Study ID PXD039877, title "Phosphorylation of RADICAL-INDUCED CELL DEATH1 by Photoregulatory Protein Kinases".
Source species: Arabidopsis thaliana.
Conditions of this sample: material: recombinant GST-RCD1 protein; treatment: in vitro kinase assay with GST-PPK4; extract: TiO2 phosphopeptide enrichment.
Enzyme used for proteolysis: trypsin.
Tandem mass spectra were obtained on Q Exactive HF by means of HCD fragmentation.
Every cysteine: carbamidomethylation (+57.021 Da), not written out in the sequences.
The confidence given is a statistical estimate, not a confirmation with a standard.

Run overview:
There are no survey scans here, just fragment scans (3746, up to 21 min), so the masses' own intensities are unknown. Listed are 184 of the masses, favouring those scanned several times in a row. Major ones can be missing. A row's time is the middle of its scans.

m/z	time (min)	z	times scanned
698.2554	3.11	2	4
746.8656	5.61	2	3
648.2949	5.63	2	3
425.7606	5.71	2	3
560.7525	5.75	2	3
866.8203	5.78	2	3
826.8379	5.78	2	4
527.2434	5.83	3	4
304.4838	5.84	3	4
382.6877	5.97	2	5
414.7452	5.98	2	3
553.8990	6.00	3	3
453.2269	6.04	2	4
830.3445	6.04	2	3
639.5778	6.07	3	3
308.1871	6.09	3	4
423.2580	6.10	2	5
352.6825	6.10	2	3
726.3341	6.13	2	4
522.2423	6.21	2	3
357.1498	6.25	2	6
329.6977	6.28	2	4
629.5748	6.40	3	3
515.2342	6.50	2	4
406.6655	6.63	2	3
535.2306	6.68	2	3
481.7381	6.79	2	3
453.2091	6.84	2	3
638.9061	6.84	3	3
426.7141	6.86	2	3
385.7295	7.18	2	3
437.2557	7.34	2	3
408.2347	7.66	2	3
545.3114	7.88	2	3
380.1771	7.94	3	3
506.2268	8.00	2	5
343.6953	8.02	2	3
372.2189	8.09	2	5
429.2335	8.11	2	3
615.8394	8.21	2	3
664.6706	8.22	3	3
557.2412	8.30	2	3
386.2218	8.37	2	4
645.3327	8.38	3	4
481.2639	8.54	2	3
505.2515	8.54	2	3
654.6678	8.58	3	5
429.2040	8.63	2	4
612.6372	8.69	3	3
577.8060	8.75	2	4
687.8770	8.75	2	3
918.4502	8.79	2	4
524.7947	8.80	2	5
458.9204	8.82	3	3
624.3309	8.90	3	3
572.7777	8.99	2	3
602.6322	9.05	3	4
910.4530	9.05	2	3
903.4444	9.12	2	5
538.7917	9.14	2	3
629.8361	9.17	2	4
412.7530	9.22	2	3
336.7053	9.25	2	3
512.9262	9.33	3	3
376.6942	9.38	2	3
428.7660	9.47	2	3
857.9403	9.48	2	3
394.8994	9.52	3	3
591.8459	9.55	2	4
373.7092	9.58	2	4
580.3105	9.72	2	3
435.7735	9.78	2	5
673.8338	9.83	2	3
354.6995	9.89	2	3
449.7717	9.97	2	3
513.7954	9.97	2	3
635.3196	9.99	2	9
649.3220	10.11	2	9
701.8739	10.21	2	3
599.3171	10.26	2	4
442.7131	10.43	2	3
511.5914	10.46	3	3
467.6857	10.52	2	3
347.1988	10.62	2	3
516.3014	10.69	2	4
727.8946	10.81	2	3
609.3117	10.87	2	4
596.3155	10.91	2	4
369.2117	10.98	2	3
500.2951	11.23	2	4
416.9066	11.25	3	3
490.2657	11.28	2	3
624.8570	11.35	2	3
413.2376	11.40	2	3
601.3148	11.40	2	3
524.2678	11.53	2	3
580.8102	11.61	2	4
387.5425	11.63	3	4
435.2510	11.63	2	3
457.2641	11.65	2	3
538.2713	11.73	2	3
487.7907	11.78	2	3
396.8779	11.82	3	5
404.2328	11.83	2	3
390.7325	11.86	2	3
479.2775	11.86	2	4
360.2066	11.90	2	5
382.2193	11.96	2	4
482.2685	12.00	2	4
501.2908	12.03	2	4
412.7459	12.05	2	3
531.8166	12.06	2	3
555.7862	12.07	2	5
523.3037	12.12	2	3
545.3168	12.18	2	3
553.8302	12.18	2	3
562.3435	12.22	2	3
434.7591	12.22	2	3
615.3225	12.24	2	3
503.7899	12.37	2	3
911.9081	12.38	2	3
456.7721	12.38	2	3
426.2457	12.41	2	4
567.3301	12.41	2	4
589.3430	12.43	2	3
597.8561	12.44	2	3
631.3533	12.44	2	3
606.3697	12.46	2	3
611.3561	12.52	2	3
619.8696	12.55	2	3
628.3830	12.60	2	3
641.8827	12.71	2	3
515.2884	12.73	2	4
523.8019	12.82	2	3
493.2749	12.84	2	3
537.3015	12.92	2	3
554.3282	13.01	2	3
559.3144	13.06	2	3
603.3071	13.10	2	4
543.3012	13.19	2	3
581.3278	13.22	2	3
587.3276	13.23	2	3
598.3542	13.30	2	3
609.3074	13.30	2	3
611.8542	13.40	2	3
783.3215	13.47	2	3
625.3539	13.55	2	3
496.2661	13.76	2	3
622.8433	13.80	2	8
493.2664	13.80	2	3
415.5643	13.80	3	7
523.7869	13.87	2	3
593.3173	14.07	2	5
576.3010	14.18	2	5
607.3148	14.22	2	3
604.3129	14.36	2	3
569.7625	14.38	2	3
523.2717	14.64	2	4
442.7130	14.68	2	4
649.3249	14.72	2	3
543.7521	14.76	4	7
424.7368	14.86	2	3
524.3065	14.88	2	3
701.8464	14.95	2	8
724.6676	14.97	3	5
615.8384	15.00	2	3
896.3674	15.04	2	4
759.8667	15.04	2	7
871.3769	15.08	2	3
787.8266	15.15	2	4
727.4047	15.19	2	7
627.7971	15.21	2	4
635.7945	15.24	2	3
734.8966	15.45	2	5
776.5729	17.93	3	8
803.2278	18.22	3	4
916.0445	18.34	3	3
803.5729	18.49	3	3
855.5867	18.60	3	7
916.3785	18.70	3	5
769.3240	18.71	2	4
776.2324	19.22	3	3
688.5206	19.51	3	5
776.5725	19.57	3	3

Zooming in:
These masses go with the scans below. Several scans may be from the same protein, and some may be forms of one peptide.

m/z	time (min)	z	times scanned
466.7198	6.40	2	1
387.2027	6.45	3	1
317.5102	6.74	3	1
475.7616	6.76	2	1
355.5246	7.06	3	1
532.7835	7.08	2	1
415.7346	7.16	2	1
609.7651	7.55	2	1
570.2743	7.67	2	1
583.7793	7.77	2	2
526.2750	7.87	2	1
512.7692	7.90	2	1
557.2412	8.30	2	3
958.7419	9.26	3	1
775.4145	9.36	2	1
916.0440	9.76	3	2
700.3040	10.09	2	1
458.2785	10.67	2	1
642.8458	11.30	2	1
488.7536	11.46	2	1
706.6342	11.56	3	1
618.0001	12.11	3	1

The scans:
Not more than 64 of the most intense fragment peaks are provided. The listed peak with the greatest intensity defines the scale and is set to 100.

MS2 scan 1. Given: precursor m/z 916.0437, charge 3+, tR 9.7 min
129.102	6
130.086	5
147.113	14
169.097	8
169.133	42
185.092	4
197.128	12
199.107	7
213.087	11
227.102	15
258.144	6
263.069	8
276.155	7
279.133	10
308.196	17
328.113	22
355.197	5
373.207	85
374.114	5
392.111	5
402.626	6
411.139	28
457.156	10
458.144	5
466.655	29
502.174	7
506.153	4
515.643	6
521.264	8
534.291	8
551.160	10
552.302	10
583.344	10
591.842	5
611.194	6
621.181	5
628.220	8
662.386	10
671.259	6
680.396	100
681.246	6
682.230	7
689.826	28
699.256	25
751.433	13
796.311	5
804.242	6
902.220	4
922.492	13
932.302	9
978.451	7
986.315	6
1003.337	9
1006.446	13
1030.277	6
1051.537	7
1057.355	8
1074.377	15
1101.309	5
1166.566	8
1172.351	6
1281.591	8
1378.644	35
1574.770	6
ID: M(+15.99)DENDS(+79.97)GGQAAPVPDDEGNAPPLPEK (95%)
Source protein: non-specific serine/threonine protein kinase (AT9943_LOCUS7689, A0A7G2EDA2)
Assigned peaks:
680.40  y6
373.21  y3
169.13  PV-CO internal
1378.64  y13
689.83  y13²⁺
328.11  b3-CH4SO
308.20  PPL internal
227.10  PE internal
1074.38  b11-H3PO4
147.11  y1
922.49  y9
751.43  y7
197.13  PV internal
213.09  PD internal
583.34  y5
457.16  PDDE internal
662.39  y6-H2O
932.30  b9-H3PO4
1003.34  b10-H3PO4
1166.57  y11
263.07  b2
169.10  AP internal
628.22  PDDEGN internal
1281.59  y12
534.29  PPLPE internal
199.11  PE-CO internal
276.16  y2
1051.54  y10
1172.35  b11
1574.77  y15
1030.28  b9
804.24  b8-H3PO4
258.14  y2-H2O
129.10  y1-H2O
130.09  y1-NH3
392.11  b3
355.20  y3-H2O
621.18  b5
1101.31  b10
185.09  PD-CO internal
506.15  b4
902.22  b8

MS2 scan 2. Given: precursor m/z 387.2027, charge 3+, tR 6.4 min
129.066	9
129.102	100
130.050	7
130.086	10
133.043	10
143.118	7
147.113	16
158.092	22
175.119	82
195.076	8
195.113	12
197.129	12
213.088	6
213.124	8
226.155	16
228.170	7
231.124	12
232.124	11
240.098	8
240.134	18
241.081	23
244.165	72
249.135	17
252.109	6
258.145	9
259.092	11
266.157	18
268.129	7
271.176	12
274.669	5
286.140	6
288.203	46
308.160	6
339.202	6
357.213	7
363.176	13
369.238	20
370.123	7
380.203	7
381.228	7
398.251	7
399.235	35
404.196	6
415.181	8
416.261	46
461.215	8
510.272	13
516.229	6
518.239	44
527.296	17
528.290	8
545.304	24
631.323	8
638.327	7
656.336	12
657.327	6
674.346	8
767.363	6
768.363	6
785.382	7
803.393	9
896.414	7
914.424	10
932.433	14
ID: VKEEEEQIR (99%)
Source protein: non-specific serine/threonine protein kinase (AT9943_LOCUS7689, A0A7G2EDA2)
Assigned peaks:
175.12  y1
288.20  y2
416.26  y3
399.24  y3-NH3
545.30  y4
158.09  y1-NH3
527.30  y4-H2O
932.43  y7
271.18  y2-NH3
656.34  y5-H2O
914.42  y7-H2O
803.39  y6
674.35  y5
357.21  b3
398.25  y3-H2O
785.38  y6-H2O
228.17  b2
516.23  KEEE internal
339.20  b3-H2O

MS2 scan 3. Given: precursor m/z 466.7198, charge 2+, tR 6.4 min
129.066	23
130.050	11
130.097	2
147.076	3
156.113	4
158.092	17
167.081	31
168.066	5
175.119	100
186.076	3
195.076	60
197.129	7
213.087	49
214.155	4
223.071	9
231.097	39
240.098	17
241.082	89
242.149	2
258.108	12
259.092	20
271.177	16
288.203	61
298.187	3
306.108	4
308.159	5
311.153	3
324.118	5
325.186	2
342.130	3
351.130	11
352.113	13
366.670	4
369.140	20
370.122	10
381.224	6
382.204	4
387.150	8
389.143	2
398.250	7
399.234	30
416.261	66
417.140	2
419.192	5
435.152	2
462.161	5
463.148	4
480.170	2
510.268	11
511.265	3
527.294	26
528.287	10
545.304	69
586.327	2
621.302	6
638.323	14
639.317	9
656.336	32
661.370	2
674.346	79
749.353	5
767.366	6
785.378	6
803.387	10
Against scan 2, the neutral mass is about 227.16 Da lighter. Recurring here: that scan's y1, y2, y3, y4, y5 and y6.
ID: EEEEQIR (99%)
Source protein: non-specific serine/threonine protein kinase (AT9943_LOCUS7689, A0A7G2EDA2)
Assigned peaks:
175.12  y1
241.08  b2-H2O
674.35  y5
545.30  y4
416.26  y3
288.20  y2
231.10  a2
656.34  y5-H2O
399.23  y3-NH3
527.29  y4-H2O
259.09  b2
369.14  EEQ-H2O internal
158.09  y1-NH3
240.10  EQ-H2O internal
271.18  y2-NH3
258.11  EQ internal
370.12  b3-H2O
803.39  y6
387.15  EEQ internal
398.25  y3-H2O
785.38  y6-H2O
214.16  QI-CO internal
242.15  QI internal

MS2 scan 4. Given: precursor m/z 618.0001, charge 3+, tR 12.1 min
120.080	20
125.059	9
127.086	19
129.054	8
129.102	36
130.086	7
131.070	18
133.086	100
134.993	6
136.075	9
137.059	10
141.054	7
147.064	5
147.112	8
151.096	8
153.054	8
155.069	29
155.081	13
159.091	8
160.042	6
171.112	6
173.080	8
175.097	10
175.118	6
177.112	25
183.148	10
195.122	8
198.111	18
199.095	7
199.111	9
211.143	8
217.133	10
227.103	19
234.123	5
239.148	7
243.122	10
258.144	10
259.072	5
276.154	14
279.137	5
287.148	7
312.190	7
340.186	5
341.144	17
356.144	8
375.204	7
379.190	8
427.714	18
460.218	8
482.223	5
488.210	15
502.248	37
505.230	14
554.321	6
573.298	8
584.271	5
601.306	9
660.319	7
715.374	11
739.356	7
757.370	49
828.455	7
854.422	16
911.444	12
ID: VKPENFLLGPPGTPEEK (99%)
Source protein: non-specific serine/threonine protein kinase (AT9943_LOCUS7689, A0A7G2EDA2)
Assigned peaks:
757.37  y7
502.25  y4
129.10  y1-H2O
120.08  Imm-F
427.71  y8²⁺
341.14  PEN internal
854.42  y8
488.21  PENF internal
276.15  y2
911.44  y9
715.37  b6
258.14  y2-H2O
211.14  b2-NH3
147.11  y1
379.19  y7²⁺
356.14  PEE internal
739.36  y7-H2O
660.32  y6
828.46  b7
130.09  y1-NH3
482.22  PGTPE internal

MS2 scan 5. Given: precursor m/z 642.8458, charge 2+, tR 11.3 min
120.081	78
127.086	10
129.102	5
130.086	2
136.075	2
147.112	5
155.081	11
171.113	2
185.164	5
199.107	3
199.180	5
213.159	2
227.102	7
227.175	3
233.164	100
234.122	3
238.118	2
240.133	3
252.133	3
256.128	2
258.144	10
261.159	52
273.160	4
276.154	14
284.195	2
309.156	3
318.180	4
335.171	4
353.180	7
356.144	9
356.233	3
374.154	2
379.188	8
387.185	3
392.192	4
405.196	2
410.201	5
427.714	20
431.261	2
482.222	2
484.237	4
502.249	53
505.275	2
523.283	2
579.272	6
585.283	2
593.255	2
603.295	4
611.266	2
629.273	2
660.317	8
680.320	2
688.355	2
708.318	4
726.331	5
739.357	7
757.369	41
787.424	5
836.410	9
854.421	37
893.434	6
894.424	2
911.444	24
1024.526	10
Against scan 4, the neutral mass is about 567.30 Da lighter. Recurring here: that scan's y2, y4, y6, y7, y7²⁺, y8, y8²⁺ and y9. Moved by the same mass: scan 4's b7 to 261.16 (b2 here).
ID: FLLGPPGTPEEK (99%)
Source protein: non-specific serine/threonine protein kinase (AT9943_LOCUS7689, A0A7G2EDA2)
Assigned peaks:
233.16  a2
120.08  Imm-F
502.25  y4
261.16  b2
757.37  y7
854.42  y8
911.44  y9
427.71  y8²⁺
276.15  y2
155.08  GP internal
1024.53  y10
127.09  GP-CO internal
258.14  y2-H2O
356.14  PEE internal
836.41  y8-H2O
379.19  y7²⁺
660.32  y6
353.18  PPGT internal
739.36  y7-H2O
227.10  PE internal
893.43  y9-H2O
579.27  PPGTPE internal
199.18  LL-CO internal
129.10  y1-H2O
147.11  y1
484.24  y4-H2O
603.30  y5
387.19  y3-H2O
309.16  GPPG internal
227.18  LL internal
356.23  b3-H2O
199.11  TP internal
252.13  GPP internal
611.27  PGTPEE internal
431.26  b4
256.13  PGT internal
482.22  PGTPE internal
284.20  LLG internal
130.09  y1-NH3
585.28  y5-H2O
171.11  LG internal
894.42  y9-NH3
238.12  PGT-H2O internal
405.20  y3

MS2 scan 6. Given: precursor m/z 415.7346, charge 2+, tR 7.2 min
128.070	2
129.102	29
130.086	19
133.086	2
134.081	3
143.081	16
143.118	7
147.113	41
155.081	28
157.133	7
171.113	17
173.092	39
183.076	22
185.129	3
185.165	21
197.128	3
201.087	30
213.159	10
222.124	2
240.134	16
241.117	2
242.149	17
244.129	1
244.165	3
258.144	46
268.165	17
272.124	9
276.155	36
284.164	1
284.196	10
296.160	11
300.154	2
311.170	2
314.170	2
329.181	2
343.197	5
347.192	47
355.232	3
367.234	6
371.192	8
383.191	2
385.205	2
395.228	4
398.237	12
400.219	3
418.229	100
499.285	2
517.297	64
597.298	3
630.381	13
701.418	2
ID: EAIVAAEK (99%)
Source protein: non-specific serine/threonine protein kinase (AT9943_LOCUS7689, A0A7G2EDA2)
Assigned peaks:
418.23  y4
517.30  y5
347.19  y3
258.14  y2-H2O
147.11  y1
173.09  a2
276.16  y2
201.09  b2
129.10  y1-H2O
183.08  b2-H2O
185.17  IV-CO internal
130.09  y1-NH3
171.11  VA internal
242.15  VAA internal
143.08  AA internal
630.38  y6
296.16  b3-H2O
284.20  AIV internal
213.16  IV internal
272.12  AAE internal
371.19  VAAE internal
157.13  AI-CO internal
143.12  VA-CO internal
395.23  b4-H2O
355.23  AIVA internal
185.13  AI internal
400.22  y4-H2O
329.18  y3-H2O
701.42  y7
314.17  b3
499.29  y5-H2O

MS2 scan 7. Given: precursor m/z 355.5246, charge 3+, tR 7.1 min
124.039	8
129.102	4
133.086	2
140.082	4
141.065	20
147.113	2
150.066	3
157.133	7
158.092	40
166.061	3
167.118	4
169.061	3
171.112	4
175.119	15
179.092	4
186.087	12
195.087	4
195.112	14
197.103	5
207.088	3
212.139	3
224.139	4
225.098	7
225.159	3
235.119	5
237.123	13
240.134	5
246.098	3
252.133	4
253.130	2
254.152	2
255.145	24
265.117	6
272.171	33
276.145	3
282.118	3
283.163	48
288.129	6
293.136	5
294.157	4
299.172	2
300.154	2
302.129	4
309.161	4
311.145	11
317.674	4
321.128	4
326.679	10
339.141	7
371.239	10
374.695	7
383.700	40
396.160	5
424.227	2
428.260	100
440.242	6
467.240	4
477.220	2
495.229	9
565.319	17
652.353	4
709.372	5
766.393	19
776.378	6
ID: NALGGSHGVPR (99%)
Source protein: non-specific serine/threonine protein kinase (AT9943_LOCUS7689, A0A7G2EDA2)
Assigned peaks:
428.26  y4
283.16  y5²⁺
383.70  y8²⁺
158.09  a2
272.17  y2
255.15  y2-NH3
766.39  y8
565.32  y5
175.12  y1
186.09  b2
371.24  y3
326.68  y6²⁺
225.10  SH internal
339.14  GGSH internal
374.70  y8-H2O²⁺
440.24  y9²⁺
197.10  SH-CO internal
709.37  y7
294.16  HGV internal
652.35  y6
195.09  HG internal
317.67  y6-H2O²⁺
171.11  LG internal
282.12  GSH internal
169.06  b2-NH3
207.09  SH-H2O internal
299.17  b3
254.15  GVP internal

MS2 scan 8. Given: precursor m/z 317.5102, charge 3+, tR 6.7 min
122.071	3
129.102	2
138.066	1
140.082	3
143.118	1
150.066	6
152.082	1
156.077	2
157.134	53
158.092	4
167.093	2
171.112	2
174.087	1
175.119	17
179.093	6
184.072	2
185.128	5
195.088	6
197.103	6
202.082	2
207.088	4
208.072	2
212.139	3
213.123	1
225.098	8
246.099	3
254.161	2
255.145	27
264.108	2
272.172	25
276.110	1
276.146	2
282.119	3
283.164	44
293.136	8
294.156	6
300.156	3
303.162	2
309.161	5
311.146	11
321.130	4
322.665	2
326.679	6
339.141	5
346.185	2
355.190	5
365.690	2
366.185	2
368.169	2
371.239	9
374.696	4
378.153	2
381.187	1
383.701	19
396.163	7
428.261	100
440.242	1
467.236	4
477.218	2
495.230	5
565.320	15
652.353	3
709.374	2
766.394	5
Relative to scan 7, this peptide measures about 114.04 Da lighter. Shared peaks include scan 7's y5, y5²⁺, y6, y6²⁺, y7, y8, y8²⁺ and y9²⁺. Shifted by that mass: scan 7's b3 to 185.13 (b2 here).
ID: ALGGSHGVPR (99%)
Source protein: non-specific serine/threonine protein kinase (AT9943_LOCUS7689, A0A7G2EDA2)
Assigned peaks:
428.26  y4
157.13  a2
283.16  y5²⁺
255.15  y2-NH3
272.17  y2
383.70  y8²⁺
175.12  y1
565.32  y5
371.24  y3
225.10  SH internal
195.09  HG internal
197.10  SH-CO internal
326.68  y6²⁺
294.16  HGV internal
185.13  b2
339.14  GGSH internal
766.39  y8
355.19  y7²⁺
207.09  SH-H2O internal
374.70  y8-H2O²⁺
158.09  y1-NH3
652.35  y6
282.12  GSH internal
254.16  y2-H2O
167.09  HG-CO internal
202.08  GGS internal
264.11  GSH-H2O internal
171.11  LG internal
709.37  y7
346.19  y7-H2O²⁺
184.07  GGS-H2O internal
381.19  SHGV internal
440.24  y9²⁺
143.12  LG-CO internal

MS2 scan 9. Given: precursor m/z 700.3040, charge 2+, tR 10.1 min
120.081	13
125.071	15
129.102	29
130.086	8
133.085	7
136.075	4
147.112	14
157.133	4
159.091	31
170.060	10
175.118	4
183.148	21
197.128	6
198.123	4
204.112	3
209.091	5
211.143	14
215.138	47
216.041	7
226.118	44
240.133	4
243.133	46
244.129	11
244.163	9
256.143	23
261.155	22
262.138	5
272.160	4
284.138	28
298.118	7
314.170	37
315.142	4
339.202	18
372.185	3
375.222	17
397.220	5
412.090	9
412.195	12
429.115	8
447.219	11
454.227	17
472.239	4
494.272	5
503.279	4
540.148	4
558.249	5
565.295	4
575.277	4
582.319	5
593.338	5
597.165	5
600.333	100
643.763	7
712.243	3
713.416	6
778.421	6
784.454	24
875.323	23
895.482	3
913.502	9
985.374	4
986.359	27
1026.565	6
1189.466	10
ID: LPWQGY(+79.97)QGENK (99%)
Source protein: non-specific serine/threonine protein kinase (AT9943_LOCUS7689, A0A7G2EDA2)
Assigned peaks:
159.09  Imm-W
129.10  y1-H2O
986.36  y8-NH3
875.32  y7
261.16  y2
183.15  a2
147.11  y1
211.14  b2
412.20  PWQ internal
447.22  y4
244.13  y2-NH3
1189.47  y9
429.12  QGY(+79.97) internal
130.09  y1-NH3
216.04  Imm-Y(ph)
643.76  y10²⁺
397.22  b3
558.25  y5-NH3
575.28  y5
985.37  y8-H2O
136.08  Imm-Y
712.24  PWQGY(+79.97) internal
372.19  y3-H2O

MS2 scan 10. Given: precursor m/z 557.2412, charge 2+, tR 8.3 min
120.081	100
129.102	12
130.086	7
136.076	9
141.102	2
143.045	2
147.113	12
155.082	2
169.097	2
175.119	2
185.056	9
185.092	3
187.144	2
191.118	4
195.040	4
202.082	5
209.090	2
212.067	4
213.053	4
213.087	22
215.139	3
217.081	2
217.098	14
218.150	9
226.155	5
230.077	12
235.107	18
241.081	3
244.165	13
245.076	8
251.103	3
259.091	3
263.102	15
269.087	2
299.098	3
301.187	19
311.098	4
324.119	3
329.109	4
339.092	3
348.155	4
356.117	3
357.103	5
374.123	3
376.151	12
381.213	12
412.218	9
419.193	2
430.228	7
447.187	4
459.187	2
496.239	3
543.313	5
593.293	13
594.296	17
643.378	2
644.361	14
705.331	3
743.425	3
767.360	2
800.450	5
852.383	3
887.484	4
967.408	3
ID: FDEEPDYAK (85%)
Source protein: non-specific serine/threonine protein kinase (AT9943_LOCUS7689, A0A7G2EDA2)
Assigned peaks:
120.08  Imm-F
235.11  a2
263.10  b2
593.29  y5
381.21  y3
129.10  y1-H2O
147.11  y1
376.15  PDY internal
136.08  Imm-Y
218.15  y2
130.09  y1-NH3
447.19  PDYA internal
496.24  y4

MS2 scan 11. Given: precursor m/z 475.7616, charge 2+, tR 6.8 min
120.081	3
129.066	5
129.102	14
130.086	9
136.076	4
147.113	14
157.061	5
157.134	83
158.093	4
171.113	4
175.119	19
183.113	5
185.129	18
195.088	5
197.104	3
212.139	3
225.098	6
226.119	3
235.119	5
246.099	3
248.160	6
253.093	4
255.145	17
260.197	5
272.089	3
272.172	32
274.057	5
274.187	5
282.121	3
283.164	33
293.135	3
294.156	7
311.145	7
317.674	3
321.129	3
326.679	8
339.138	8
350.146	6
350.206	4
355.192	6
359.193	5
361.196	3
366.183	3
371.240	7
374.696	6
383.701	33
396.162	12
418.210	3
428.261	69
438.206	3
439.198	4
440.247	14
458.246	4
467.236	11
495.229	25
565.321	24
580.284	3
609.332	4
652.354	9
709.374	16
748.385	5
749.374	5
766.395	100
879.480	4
Same neutral mass as scan 8, at another charge and at about the same time. The peaks in common include scan 8's y5²⁺, y6, y6²⁺, y7, y7²⁺, y8, y8²⁺ and y9²⁺.
ID: ALGGSHGVPR (99%)
Source protein: non-specific serine/threonine protein kinase (AT9943_LOCUS7689, A0A7G2EDA2)
Assigned peaks:
766.40  y8
157.13  a2
428.26  y4
283.16  y5²⁺
383.70  y8²⁺
272.17  y2
565.32  y5
175.12  y1
185.13  b2
255.15  y2-NH3
709.37  y7
440.25  y9²⁺
652.35  y6
326.68  y6²⁺
371.24  y3
294.16  HGV internal
355.19  y7²⁺
374.70  y8-H2O²⁺
225.10  SH internal
195.09  HG internal
748.39  y8-H2O
749.37  y8-NH3
171.11  LG internal
879.48  y9
158.09  y1-NH3
580.28  b7
317.67  y6-H2O²⁺
197.10  SH-CO internal
282.12  GSH internal

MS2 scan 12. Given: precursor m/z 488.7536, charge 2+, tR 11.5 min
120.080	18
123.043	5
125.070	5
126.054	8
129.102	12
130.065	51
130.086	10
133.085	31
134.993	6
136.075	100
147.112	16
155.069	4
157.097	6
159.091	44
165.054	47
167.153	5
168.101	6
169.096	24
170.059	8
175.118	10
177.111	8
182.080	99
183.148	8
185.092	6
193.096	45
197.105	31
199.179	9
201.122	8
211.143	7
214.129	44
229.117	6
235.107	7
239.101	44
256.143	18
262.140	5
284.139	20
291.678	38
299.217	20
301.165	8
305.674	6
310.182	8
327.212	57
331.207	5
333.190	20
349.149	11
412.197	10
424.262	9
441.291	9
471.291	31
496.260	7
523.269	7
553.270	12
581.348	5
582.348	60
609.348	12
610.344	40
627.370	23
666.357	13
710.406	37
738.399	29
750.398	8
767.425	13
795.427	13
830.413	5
ID: GRLPWQGY (98%)
Source protein: non-specific serine/threonine protein kinase (AXX17_At3g03350, A0A384KXE3)
Assigned peaks:
136.08  Imm-Y
182.08  y1
582.35  a5
327.21  b3
159.09  Imm-W
214.13  b2
239.10  y2
610.34  b5
710.41  a6
197.11  b2-NH3
738.40  b6
299.22  a3
284.14  PW internal
256.14  PW-CO internal
767.43  a7
795.43  b7
349.15  y3-H2O
412.20  PWQ internal
424.26  b4
183.15  LP-CO internal
310.18  b3-NH3
211.14  LP internal
305.67  b5²⁺

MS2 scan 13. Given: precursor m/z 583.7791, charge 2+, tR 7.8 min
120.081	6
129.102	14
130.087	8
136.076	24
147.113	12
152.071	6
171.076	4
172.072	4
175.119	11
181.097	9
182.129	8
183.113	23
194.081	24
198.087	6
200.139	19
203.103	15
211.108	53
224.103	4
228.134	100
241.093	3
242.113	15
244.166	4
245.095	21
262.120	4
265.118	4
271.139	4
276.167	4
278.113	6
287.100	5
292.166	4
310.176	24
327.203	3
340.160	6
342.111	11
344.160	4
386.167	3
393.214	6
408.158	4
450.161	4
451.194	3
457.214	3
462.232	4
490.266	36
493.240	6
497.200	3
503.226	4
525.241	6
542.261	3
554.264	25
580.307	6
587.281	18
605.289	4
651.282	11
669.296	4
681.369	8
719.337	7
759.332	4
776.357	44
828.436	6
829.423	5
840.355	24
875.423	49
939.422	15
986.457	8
ID: VQVGNS(+27.99)PM(+15.99)YK (90%)
Source protein: non-specific serine/threonine protein kinase (AT9943_LOCUS7689, A0A7G2EDA2)
Assigned peaks:
228.13  b2
211.11  b2-NH3
875.42  y8-CH4SO
776.36  y7-CH4SO
490.27  y4-CH4SO
554.26  y4
840.36  y7
136.08  Imm-Y
310.18  y2
245.10  PM(+15.99) internal
200.14  a2
939.42  y8
129.10  y1-H2O
147.11  y1
651.28  y5-H2O
130.09  y1-NH3
719.34  y6-CH4SO
393.21  y3-CH4SO
525.24  y9-H2O²⁺
287.10  GNS(+27.99) internal
172.07  GN internal
292.17  y2-H2O
408.16  PM(+15.99)Y internal
605.29  y5-CH4SO
271.14  VGN internal
669.30  y5
457.21  y3
386.17  VGNS(+27.99) internal
327.20  b3

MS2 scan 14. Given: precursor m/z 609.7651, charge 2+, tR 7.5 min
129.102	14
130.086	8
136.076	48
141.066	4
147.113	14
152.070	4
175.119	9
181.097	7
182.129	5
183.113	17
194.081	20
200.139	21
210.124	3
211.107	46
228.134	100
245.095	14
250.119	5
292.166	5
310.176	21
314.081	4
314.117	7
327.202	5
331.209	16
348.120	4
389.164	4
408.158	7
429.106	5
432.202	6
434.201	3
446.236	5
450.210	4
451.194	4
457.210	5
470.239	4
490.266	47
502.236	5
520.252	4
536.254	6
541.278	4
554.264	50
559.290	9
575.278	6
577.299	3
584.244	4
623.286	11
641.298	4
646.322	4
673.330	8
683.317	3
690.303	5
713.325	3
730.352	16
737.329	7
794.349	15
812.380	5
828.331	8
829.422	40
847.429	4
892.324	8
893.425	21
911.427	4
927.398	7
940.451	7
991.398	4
Compared with scan 13, the neutral mass is about 51.97 Da heavier. The peaks in common include scan 13's b2, b3, y1, y2, y3 and y4. Moved by the same mass: scan 13's y7 to 892.32, y8 to 991.40.
ID: VQVGNS(+79.97)PM(+15.99)YK (85%)
Source protein: non-specific serine/threonine protein kinase (AT9943_LOCUS7689, A0A7G2EDA2)
Assigned peaks:
228.13  b2
554.26  y4
136.08  Imm-Y
490.27  y4-CH4SO
211.11  b2-NH3
893.43  y8-H3PO4
310.18  y2
200.14  a2
794.35  y7-H3PO4
245.10  PM(+15.99) internal
147.11  y1
129.10  y1-H2O
623.29  y5-H3PO4
130.09  y1-NH3
892.32  y7
828.33  y7-CH4SO
927.40  y8-CH4SO
737.33  y6-H3PO4
408.16  PM(+15.99)Y internal
536.25  y4-H2O
457.21  y3
292.17  y2-H2O
327.20  b3
991.40  y8
210.12  b2-H2O

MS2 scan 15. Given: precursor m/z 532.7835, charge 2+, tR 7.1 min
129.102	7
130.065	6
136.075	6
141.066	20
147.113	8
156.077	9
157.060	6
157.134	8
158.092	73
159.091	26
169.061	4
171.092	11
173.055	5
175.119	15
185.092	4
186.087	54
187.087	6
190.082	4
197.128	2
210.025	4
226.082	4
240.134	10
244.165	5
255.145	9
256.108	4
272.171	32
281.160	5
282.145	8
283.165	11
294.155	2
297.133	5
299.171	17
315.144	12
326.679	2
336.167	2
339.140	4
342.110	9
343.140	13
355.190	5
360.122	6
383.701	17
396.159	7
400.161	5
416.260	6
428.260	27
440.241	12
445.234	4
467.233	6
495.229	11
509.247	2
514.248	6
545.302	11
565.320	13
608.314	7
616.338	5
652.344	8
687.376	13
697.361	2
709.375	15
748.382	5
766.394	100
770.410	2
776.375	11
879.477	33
The same neutral mass as scan 7, in a different charge state and at about the same time. The peaks in common include scan 7's y4, y5, y5²⁺, y6²⁺, y7, y8, y8²⁺ and y9²⁺.
ID: NALGGSHGVPR (99%)
Source protein: non-specific serine/threonine protein kinase (AT9943_LOCUS7689, A0A7G2EDA2)
Assigned peaks:
766.39  y8
158.09  a2
186.09  b2
879.48  y9
272.17  y2
428.26  y4
299.17  b3
383.70  y8²⁺
175.12  y1
709.38  y7
565.32  y5
440.24  y9²⁺
283.17  y5²⁺
255.15  y2-NH3
282.15  b3-NH3
355.19  y7²⁺
748.38  y8-H2O
281.16  b3-H2O
169.06  b2-NH3
339.14  GGSH internal
326.68  y6²⁺
197.13  VP internal
294.16  HGV internal

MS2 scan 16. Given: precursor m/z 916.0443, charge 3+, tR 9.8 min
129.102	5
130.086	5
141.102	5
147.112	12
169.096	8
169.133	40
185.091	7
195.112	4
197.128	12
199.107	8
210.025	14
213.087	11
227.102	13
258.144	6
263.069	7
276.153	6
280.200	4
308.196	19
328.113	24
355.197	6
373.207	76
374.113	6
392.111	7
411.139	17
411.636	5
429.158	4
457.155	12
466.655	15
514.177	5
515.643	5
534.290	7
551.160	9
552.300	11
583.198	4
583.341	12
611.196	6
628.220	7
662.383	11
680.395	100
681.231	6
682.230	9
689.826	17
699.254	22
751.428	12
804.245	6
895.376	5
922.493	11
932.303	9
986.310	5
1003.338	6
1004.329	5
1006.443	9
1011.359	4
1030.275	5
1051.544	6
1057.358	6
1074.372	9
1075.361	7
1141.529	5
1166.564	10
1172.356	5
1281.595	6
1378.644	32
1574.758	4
The same precursor as scan 1 and at about the same time. Shared peaks include scan 1's y7, y9, y10, y11, y12, y13, y13²⁺ and y15.
ID: M(+15.99)DENDS(+79.97)GGQAAPVPDDEGNAPPLPEK (90%)
Source protein: non-specific serine/threonine protein kinase (AT9943_LOCUS7689, A0A7G2EDA2)
Assigned peaks:
680.40  y6
373.21  y3
169.13  PV-CO internal
1378.64  y13
328.11  b3-CH4SO
308.20  PPL internal
689.83  y13²⁺
227.10  PE internal
457.16  PDDE internal
147.11  y1
197.13  PV internal
751.43  y7
583.34  y5
922.49  y9
662.38  y6-H2O
213.09  PD internal
1166.56  y11
1074.37  b11-H3PO4
932.30  b9-H3PO4
199.11  PE-CO internal
169.10  AP internal
628.22  PDDEGN internal
185.09  PD-CO internal
534.29  PPLPE internal
263.07  b2
392.11  b3
258.14  y2-H2O
355.20  y3-H2O
1281.60  y12
276.15  y2
1003.34  b10-H3PO4
804.25  b8-H3PO4
1051.54  y10
129.10  y1-H2O
1030.28  b9
1172.36  b11
141.10  AP-CO internal
130.09  y1-NH3
514.18  PDDEG internal
195.11  PP internal
1574.76  y15

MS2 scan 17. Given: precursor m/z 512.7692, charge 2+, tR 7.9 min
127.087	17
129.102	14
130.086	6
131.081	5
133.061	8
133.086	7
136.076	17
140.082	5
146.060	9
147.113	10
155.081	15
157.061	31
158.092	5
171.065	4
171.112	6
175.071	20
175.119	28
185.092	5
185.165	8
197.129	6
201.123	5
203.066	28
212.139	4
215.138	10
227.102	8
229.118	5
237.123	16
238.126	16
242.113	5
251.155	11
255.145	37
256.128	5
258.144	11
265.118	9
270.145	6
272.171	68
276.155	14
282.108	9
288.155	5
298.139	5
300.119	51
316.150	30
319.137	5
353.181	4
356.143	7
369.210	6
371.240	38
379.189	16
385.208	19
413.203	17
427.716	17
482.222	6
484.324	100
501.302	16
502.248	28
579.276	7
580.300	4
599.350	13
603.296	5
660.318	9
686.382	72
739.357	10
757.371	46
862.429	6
Against scan 5, the neutral mass is about 260.15 Da lighter. Shared peaks include that scan's y1, y2, y4, y5, y6, y7, y7²⁺ and y8²⁺. Shifted by that mass: that scan's b4 to 171.11 (b2 here).
ID: LGPPGTPEEK (99%)
Source protein: non-specific serine/threonine protein kinase (AT9943_LOCUS7689, A0A7G2EDA2)
Assigned peaks:
757.37  y7
502.25  y4
427.72  y8²⁺
379.19  y7²⁺
276.16  y2
129.10  y1-H2O
258.14  y2-H2O
739.36  y7-H2O
147.11  y1
660.32  y6
171.11  b2
130.09  y1-NH3
603.30  y5

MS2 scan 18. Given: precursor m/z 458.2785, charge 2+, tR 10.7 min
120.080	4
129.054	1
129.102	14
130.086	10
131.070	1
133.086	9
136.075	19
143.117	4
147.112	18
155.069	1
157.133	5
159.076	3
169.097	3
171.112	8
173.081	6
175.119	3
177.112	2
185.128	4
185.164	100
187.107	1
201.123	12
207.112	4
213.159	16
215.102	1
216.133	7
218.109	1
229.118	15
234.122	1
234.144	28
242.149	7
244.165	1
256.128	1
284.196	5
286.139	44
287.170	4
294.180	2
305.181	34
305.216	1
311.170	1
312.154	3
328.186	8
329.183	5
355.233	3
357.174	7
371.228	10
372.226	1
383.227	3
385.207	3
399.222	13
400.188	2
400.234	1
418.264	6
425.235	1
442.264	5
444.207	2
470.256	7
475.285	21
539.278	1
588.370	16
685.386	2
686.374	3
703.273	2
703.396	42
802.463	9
ID: LVDLGLASK (99%)
Source protein: non-specific serine/threonine protein kinase (AT9943_LOCUS7689, A0A7G2EDA2)
Assigned peaks:
185.16  a2
286.14  DLG internal
703.40  y7
305.18  y3
234.14  y2
475.29  y5
147.11  y1
213.16  b2
588.37  y6
229.12  DL internal
129.10  y1-H2O
399.22  DLGL internal
201.12  y4-NH3²⁺
130.09  y1-NH3
802.46  y8
328.19  b3
171.11  LG internal
216.13  y2-H2O
242.15  GLA internal
418.26  y4
284.20  LGL internal
157.13  LA-CO internal
329.18  GLAS internal
287.17  y3-H2O
143.12  LG-CO internal
185.13  LA internal
385.21  VDLG internal
686.37  y7-NH3
159.08  AS internal
355.23  LGLA internal
685.39  y7-H2O
215.10  VD internal
187.11  VD-CO internal

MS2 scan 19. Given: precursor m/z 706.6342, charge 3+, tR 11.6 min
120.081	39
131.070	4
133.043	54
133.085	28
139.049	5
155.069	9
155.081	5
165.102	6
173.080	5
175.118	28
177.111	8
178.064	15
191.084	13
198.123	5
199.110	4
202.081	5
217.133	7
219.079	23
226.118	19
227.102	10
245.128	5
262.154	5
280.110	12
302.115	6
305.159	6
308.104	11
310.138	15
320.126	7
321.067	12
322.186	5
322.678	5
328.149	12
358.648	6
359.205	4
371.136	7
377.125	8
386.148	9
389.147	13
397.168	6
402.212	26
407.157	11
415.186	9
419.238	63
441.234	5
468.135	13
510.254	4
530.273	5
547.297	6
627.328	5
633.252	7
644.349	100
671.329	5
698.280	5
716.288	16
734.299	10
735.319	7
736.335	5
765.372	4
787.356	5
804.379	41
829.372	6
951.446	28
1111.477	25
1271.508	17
ID: M(+15.99)ATSPETLCCFCPQPFR (99%)
Source protein: non-specific serine/threonine protein kinase (AT9943_LOCUS7689, A0A7G2EDA2)
Assigned peaks:
644.35  y5
419.24  y3
133.04  Imm-C(cam)
804.38  y6
120.08  Imm-F
175.12  y1
951.45  y7
402.21  y3-NH3
1111.48  y8
219.08  b2
226.12  PQ internal
1271.51  y9
716.29  b7-H2O
310.14  PET-H2O internal
389.15  b4-H2O
468.14  CCF internal
191.08  a2
328.15  PET internal
321.07  CC internal
280.11  CF-CO internal
407.16  b4
308.10  CF internal
227.10  PE internal
734.30  b7
386.15  CPQ internal
217.13  PF-CO internal
320.13  b3
633.25  b6
547.30  y4
305.16  y2-NH3
829.37  b8-H2O
302.12  b3-H2O
245.13  PF internal
627.33  y5-NH3
530.27  y4-NH3
322.68  y5²⁺
155.08  b2-CH4SO
787.36  y6-NH3
198.12  PQ-CO internal
441.23  PETL internal
322.19  y2

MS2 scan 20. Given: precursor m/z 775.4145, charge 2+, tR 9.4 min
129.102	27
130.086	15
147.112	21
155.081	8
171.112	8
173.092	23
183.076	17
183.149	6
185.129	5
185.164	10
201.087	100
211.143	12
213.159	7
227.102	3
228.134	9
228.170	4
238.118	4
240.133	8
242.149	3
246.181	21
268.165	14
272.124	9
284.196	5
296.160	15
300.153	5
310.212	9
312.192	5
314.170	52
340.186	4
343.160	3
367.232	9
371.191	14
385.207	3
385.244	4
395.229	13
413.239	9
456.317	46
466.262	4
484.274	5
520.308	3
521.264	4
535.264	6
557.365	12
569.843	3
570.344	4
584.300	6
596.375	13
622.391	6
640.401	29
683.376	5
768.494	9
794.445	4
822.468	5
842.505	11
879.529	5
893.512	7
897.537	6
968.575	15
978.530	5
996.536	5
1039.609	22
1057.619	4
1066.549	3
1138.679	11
Compared with scan 6, this peptide measures about 719.36 Da heavier. The peaks in common include that scan's b2, b3 and y1. Moved by the same mass: that scan's y3 to 1066.55 (y9 here).
ID: EAIVAAEKT(+79.97)TPLVK (75%); else EAIVAAEKTT(+79.97)PLVK (25%)
The site of the modification is ambiguous.
Source protein: non-specific serine/threonine protein kinase (AT9943_LOCUS7689, A0A7G2EDA2)
Assigned peaks (best match):
201.09  b2
314.17  b3
456.32  y4
640.40  y6-H3PO4
129.10  y1-H2O
173.09  a2
1039.61  y10-H3PO4
147.11  y1
246.18  y2
183.08  b2-H2O
130.09  y1-NH3
968.58  y9-H3PO4
296.16  b3-H2O
371.19  VAAE internal
395.23  b4-H2O
557.37  y5
211.14  PL internal
1138.68  y11-H3PO4
185.16  IV-CO internal
413.24  b4
310.21  PLV internal
768.49  y7-H3PO4
272.12  AAE internal
171.11  VA internal
213.16  IV internal
183.15  PL-CO internal
897.54  y8-H3PO4
312.19  TPL internal
996.54  b10-H3PO4
284.20  AIV internal
484.27  b5
185.13  AI internal
228.17  y2-H2O
794.45  b8-H2O
385.24  a4
466.26  b5-H2O
570.34  y11-H3PO4²⁺ 13C
242.15  VAA internal
520.31  y10-H3PO4²⁺
1066.55  y9
569.84  y11-H3PO4²⁺

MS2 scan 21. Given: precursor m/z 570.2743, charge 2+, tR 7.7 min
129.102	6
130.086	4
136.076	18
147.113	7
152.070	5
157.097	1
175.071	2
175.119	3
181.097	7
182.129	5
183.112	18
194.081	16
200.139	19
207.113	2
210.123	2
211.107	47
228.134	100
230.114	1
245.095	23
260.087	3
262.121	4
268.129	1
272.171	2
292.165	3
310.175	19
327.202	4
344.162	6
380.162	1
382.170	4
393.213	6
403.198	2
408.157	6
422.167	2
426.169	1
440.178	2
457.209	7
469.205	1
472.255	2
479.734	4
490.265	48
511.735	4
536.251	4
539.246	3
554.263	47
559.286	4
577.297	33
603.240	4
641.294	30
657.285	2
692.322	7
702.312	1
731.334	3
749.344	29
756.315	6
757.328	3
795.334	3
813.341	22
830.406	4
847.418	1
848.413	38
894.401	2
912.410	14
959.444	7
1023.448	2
Against scan 13, this peptide measures about 27.01 Da lighter. The peaks in common include that scan's b2, b3, y1, y2, y3 and y4. Moved by the same mass: scan 13's y7 to 813.34, y8 to 912.41.
ID: VQVGN(+0.98)SPM(+15.99)YK (99%)
Source protein: non-specific serine/threonine protein kinase (AT9943_LOCUS7689, A0A7G2EDA2)
Assigned peaks:
228.13  b2
490.27  y4-CH4SO
554.26  y4
211.11  b2-NH3
848.41  y8-CH4SO
577.30  y5-CH4SO
641.29  y5
749.34  y7-CH4SO
245.10  PM(+15.99) internal
813.34  y7
200.14  a2
310.18  y2
136.08  Imm-Y
912.41  y8
147.11  y1
692.32  y6-CH4SO
457.21  y3
129.10  y1-H2O
393.21  y3-CH4SO
756.32  y6
408.16  PM(+15.99)Y internal
327.20  b3
130.09  y1-NH3
511.74  y9-H2O²⁺
536.25  y4-H2O
292.17  y2-H2O
795.33  y7-H2O
260.09  GN(+0.98)S internal
1023.45  y9-NH3
894.40  y8-H2O
210.12  b2-H2O
157.10  VG internal

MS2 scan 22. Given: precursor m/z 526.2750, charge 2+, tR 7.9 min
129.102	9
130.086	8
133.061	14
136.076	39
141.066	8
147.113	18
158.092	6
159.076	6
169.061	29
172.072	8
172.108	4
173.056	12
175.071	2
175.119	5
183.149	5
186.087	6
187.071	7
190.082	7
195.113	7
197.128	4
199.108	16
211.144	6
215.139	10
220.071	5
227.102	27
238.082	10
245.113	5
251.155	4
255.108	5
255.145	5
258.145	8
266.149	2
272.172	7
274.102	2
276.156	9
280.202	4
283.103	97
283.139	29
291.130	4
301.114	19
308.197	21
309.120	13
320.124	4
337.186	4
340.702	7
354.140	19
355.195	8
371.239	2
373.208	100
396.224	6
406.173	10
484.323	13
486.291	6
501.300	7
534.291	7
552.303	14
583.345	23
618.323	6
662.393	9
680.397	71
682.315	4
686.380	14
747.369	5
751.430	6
Against scan 1, the neutral mass is about 1694.57 Da lighter. The peaks in common include that scan's y1, y2, y3, y5, y6 and y7.
ID: EGNAPPLPEK (99%)
Source protein: non-specific serine/threonine protein kinase (AT9943_LOCUS7689, A0A7G2EDA2)
Assigned peaks:
373.21  y3
283.10  b3-H2O
680.40  y6
169.06  b2-H2O
283.14  NAP internal
227.10  PE internal
583.35  y5
308.20  PPL internal
301.11  b3
354.14  b4-H2O
147.11  y1
199.11  PE-CO internal
129.10  y1-H2O
276.16  y2
258.15  y2-H2O
130.09  y1-NH3
172.07  GN internal
355.20  y3-H2O
340.70  y6²⁺
534.29  PPLPE internal
187.07  b2
195.11  PP internal
486.29  y4
186.09  NA internal
158.09  NA-CO internal
211.14  PL internal
159.08  a2
751.43  y7
183.15  PL-CO internal
266.15  APP internal

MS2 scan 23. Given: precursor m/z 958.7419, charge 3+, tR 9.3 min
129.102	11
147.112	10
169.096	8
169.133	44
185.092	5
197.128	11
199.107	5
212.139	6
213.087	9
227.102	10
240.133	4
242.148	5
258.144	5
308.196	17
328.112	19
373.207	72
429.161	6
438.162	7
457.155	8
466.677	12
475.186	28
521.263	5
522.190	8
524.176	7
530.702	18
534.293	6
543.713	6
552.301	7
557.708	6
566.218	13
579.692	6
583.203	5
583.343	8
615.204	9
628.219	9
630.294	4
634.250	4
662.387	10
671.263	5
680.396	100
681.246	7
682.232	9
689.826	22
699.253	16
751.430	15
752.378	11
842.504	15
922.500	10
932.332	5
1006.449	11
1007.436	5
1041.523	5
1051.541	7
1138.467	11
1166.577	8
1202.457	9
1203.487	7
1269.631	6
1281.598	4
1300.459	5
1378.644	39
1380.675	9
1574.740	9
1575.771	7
Against scan 16, the neutral mass is about 128.09 Da heavier. The peaks in common include scan 16's y6, y7, y9, y10, y11, y12, y13 and y13²⁺. Shifted by that mass: scan 16's b11 to 1300.46 (b12 here).
ID: KM(+15.99)DENDS(+79.97)GGQAAPVPDDEGNAPPLPEK (95%)
Source protein: non-specific serine/threonine protein kinase (AT9943_LOCUS7689, A0A7G2EDA2)
Assigned peaks:
680.40  y6
373.21  y3
169.13  PV-CO internal
1378.64  y13
689.83  y13²⁺
328.11  PDD internal
530.70  b10-H3PO4²⁺
308.20  PPL internal
699.25  b13²⁺
751.43  y7
566.22  b11-H3PO4²⁺
466.68  b9-H3PO4²⁺
129.10  y1-H2O
197.13  PV internal
227.10  PE internal
922.50  y9
147.11  y1
662.39  y6-H2O
615.20  b11²⁺
213.09  PD internal
628.22  PDDEGN internal
169.10  AP internal
1166.58  y11
457.16  PDDE internal
583.34  y5
438.16  b8-H3PO4²⁺
1051.54  y10
212.14  b2-CH4SO
579.69  b10²⁺
534.29  PPLPE internal
1300.46  b12
185.09  PD-CO internal
199.11  PE-CO internal
932.33  b9-H3PO4
258.14  y2-H2O
1281.60  y12
634.25  b5
240.13  AAP internal

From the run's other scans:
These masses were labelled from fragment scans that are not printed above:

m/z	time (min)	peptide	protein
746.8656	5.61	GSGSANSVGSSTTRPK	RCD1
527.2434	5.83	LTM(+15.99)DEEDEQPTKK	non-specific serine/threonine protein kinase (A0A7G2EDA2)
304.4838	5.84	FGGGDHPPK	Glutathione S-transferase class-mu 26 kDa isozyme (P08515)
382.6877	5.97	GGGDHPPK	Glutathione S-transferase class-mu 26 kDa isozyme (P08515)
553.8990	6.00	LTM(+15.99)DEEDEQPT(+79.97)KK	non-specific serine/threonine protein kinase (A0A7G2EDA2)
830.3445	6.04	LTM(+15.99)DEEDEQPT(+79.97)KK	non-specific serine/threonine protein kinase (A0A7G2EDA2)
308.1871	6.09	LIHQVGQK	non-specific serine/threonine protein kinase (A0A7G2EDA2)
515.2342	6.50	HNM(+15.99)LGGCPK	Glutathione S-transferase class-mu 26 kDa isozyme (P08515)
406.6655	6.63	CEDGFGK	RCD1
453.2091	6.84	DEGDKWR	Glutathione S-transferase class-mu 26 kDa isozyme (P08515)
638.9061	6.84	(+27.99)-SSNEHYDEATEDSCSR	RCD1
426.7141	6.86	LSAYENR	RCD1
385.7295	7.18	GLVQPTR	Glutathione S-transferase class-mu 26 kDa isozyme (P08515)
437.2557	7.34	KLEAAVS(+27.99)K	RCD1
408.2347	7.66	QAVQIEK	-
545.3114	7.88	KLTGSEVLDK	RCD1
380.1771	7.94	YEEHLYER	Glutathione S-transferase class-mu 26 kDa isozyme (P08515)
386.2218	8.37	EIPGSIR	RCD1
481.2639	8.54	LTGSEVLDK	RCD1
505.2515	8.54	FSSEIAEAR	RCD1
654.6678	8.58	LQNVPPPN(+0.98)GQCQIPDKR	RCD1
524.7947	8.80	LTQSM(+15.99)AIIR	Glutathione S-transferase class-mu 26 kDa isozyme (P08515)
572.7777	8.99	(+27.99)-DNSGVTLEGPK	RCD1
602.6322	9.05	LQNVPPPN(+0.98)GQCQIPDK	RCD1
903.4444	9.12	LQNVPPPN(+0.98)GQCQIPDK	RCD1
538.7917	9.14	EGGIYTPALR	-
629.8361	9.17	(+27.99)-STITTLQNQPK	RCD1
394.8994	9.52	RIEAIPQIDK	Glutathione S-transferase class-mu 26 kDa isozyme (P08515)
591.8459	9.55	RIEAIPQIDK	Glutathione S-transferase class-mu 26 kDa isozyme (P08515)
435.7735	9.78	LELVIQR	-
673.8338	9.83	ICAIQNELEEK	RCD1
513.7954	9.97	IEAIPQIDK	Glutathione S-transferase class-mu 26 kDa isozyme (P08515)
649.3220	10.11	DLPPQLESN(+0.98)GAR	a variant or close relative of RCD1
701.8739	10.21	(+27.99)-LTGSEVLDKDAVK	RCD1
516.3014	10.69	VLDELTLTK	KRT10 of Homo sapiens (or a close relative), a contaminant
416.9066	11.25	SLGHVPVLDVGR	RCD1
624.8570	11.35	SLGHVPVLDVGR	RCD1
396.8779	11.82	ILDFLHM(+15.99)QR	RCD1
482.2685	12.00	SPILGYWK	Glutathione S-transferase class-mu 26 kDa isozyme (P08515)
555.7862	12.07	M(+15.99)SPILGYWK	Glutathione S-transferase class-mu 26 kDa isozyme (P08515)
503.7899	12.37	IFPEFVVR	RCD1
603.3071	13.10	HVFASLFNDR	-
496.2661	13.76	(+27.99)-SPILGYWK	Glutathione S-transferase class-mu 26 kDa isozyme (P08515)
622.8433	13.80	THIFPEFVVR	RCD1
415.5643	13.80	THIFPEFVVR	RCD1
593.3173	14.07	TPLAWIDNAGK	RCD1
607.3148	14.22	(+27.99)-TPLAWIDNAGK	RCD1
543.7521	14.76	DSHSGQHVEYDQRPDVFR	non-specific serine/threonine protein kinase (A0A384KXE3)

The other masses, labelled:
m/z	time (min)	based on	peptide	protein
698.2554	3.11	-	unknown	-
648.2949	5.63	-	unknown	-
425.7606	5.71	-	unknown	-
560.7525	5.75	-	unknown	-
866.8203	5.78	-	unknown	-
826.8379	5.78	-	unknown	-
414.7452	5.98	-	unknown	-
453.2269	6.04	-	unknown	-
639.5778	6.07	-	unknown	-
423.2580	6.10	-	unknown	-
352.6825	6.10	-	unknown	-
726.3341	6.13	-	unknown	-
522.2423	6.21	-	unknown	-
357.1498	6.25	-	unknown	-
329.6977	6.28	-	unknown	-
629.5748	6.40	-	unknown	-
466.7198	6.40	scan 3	EEEEQIR	non-specific serine/threonine protein kinase (A0A7G2EDA2)
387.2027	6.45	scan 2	VKEEEEQIR	non-specific serine/threonine protein kinase (A0A7G2EDA2)
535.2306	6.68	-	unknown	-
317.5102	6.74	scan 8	ALGGSHGVPR	non-specific serine/threonine protein kinase (A0A7G2EDA2)
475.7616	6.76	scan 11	ALGGSHGVPR	non-specific serine/threonine protein kinase (A0A7G2EDA2)
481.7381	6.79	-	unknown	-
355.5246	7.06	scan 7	NALGGSHGVPR	non-specific serine/threonine protein kinase (A0A7G2EDA2)
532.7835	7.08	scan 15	NALGGSHGVPR	non-specific serine/threonine protein kinase (A0A7G2EDA2)
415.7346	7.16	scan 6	EAIVAAEK	non-specific serine/threonine protein kinase (A0A7G2EDA2)
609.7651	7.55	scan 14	VQVGNS(+79.97)PM(+15.99)YK	non-specific serine/threonine protein kinase (A0A7G2EDA2)
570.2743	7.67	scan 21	VQVGN(+0.98)SPM(+15.99)YK	non-specific serine/threonine protein kinase (A0A7G2EDA2)
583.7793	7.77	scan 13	VQVGNS(+27.99)PM(+15.99)YK	non-specific serine/threonine protein kinase (A0A7G2EDA2)
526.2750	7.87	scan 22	EGNAPPLPEK	non-specific serine/threonine protein kinase (A0A7G2EDA2)
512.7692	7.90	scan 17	LGPPGTPEEK	non-specific serine/threonine protein kinase (A0A7G2EDA2)
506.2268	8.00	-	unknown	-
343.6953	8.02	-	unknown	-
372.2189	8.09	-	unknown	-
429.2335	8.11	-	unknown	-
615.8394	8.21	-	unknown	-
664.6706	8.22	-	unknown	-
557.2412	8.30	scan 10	FDEEPDYAK	non-specific serine/threonine protein kinase (A0A7G2EDA2)
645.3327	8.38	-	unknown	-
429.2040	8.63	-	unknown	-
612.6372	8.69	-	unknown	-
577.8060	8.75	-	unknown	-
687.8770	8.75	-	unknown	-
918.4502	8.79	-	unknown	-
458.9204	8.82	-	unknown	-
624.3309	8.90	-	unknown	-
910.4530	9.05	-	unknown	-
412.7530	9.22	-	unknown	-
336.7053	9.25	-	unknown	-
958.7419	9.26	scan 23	KM(+15.99)DENDS(+79.97)GGQAAPVPDDEGNAPPLPEK	non-specific serine/threonine protein kinase (A0A7G2EDA2)
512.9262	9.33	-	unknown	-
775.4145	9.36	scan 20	EAIVAAEKT(+79.97)TPLVK (site uncertain)	non-specific serine/threonine protein kinase (A0A7G2EDA2)
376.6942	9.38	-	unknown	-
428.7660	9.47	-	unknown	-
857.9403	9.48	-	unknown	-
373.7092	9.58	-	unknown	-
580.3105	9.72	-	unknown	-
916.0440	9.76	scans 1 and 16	M(+15.99)DENDS(+79.97)GGQAAPVPDDEGNAPPLPEK	non-specific serine/threonine protein kinase (A0A7G2EDA2)
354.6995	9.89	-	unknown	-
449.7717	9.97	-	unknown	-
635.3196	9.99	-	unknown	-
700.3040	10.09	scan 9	LPWQGY(+79.97)QGENK	non-specific serine/threonine protein kinase (A0A7G2EDA2)
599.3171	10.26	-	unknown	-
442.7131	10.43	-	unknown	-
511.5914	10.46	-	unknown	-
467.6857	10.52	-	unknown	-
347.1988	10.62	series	likely a PEG-type polymer or detergent, one of a series with steps of C2H4O	-
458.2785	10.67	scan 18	LVDLGLASK	non-specific serine/threonine protein kinase (A0A7G2EDA2)
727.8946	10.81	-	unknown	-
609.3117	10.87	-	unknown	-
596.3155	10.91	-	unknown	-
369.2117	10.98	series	likely a PEG-type polymer or detergent, one of a series with steps of C2H4O	-
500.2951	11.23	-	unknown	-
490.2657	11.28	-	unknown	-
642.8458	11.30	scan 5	FLLGPPGTPEEK	non-specific serine/threonine protein kinase (A0A7G2EDA2)
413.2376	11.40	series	likely a PEG-type polymer or detergent, one of a series with steps of C2H4O	-
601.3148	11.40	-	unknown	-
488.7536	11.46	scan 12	GRLPWQGY	non-specific serine/threonine protein kinase (A0A384KXE3)
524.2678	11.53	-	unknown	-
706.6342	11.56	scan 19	M(+15.99)ATSPETLCCFCPQPFR	non-specific serine/threonine protein kinase (A0A7G2EDA2)
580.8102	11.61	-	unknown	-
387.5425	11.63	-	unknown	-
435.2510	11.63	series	likely a PEG-type polymer or detergent, one of a series with steps of C2H4O	-
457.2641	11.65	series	likely a PEG-type polymer or detergent, one of a series with steps of C2H4O	-
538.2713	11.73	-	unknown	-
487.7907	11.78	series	likely a PEG-type polymer or detergent, one of a series with steps of C2H4O	-
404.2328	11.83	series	likely a PEG-type polymer or detergent, one of a series with steps of C2H4O	-
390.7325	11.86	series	likely a PEG-type polymer or detergent, one of a series with steps of C2H4O	-
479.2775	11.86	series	likely a PEG-type polymer or detergent, one of a series with steps of C2H4O	-
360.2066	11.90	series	likely a PEG-type polymer or detergent, one of a series with steps of C2H4O	-
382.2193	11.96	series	likely a PEG-type polymer or detergent, one of a series with steps of C2H4O	-
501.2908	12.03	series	likely a PEG-type polymer or detergent, one of a series with steps of C2H4O	-
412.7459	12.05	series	likely a PEG-type polymer or detergent, one of a series with steps of C2H4O	-
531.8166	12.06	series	likely a PEG-type polymer or detergent, one of a series with steps of C2H4O	-
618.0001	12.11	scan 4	VKPENFLLGPPGTPEEK	non-specific serine/threonine protein kinase (A0A7G2EDA2)
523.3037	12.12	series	likely a PEG-type polymer or detergent, one of a series with steps of C2H4O	-
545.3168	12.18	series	likely a PEG-type polymer or detergent, one of a series with steps of C2H4O	-
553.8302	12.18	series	likely a PEG-type polymer or detergent, one of a series with steps of C2H4O	-
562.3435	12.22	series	likely a PEG-type polymer or detergent, one of a series with steps of C2H4O	-
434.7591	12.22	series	likely a PEG-type polymer or detergent, one of a series with steps of C2H4O	-
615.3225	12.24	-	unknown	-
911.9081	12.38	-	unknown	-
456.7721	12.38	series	likely a PEG-type polymer or detergent, one of a series with steps of C2H4O	-
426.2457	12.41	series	likely a PEG-type polymer or detergent, one of a series with steps of C2H4O	-
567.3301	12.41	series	likely a PEG-type polymer or detergent, one of a series with steps of C2H4O	-
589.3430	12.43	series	likely a PEG-type polymer or detergent, one of a series with steps of C2H4O	-
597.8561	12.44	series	likely a PEG-type polymer or detergent, one of a series with steps of C2H4O	-
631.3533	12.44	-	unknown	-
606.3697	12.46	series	likely a PEG-type polymer or detergent, one of a series with steps of C2H4O	-
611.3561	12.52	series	likely a PEG-type polymer or detergent, one of a series with steps of C2H4O	-
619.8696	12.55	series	likely a PEG-type polymer or detergent, one of a series with steps of C2H4O	-
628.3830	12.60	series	likely a PEG-type polymer or detergent, one of a series with steps of C2H4O	-
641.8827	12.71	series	likely a PEG-type polymer or detergent, one of a series with steps of C2H4O	-
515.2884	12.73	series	likely a PEG-type polymer or detergent, one of a series with steps of C2H4O	-
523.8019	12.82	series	likely a PEG-type polymer or detergent, one of a series with steps of C2H4O	-
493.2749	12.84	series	likely a PEG-type polymer or detergent, one of a series with steps of C2H4O	-
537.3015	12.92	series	likely a PEG-type polymer or detergent, one of a series with steps of C2H4O	-
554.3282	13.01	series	likely a PEG-type polymer or detergent, one of a series with steps of C2H4O	-
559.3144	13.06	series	likely a PEG-type polymer or detergent, one of a series with steps of C2H4O	-
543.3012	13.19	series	likely a PEG-type polymer or detergent, one of a series with steps of C2H4O	-
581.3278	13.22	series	likely a PEG-type polymer or detergent, one of a series with steps of C2H4O	-
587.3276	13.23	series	likely a PEG-type polymer or detergent, one of a series with steps of C2H4O	-
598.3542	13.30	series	likely a PEG-type polymer or detergent, one of a series with steps of C2H4O	-
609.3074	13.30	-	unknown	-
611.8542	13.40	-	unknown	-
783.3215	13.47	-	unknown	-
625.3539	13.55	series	likely a PEG-type polymer or detergent, one of a series with steps of C2H4O	-
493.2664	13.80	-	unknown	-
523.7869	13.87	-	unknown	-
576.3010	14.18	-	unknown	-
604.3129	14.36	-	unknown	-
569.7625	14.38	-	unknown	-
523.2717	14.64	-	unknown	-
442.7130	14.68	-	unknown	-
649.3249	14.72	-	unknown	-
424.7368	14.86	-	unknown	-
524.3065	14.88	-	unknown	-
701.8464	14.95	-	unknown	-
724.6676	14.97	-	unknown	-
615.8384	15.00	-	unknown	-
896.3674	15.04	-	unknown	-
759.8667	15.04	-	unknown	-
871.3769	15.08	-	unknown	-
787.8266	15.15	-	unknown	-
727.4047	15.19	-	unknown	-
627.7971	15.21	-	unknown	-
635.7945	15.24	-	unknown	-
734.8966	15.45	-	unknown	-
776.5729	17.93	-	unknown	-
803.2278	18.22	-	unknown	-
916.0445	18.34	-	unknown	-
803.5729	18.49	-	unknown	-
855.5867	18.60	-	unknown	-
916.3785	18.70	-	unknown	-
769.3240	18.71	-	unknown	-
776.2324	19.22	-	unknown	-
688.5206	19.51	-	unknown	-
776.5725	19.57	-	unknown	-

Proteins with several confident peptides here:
- Scans 1, 2, 3, 4, 5, 6, 7, 8, 9, 10, 11, 13, 14, 15, 16, 17, 18, 19, 20, 21, 22 and 23: 17 peptides of non-specific serine/threonine protein kinase (AT9943_LOCUS7689, A0A7G2EDA2). These scans cover residues 90-110, 117-153, 212-222, 284-300, 304-312, 369-379, 388-404 and 415-423 of its 718 residues.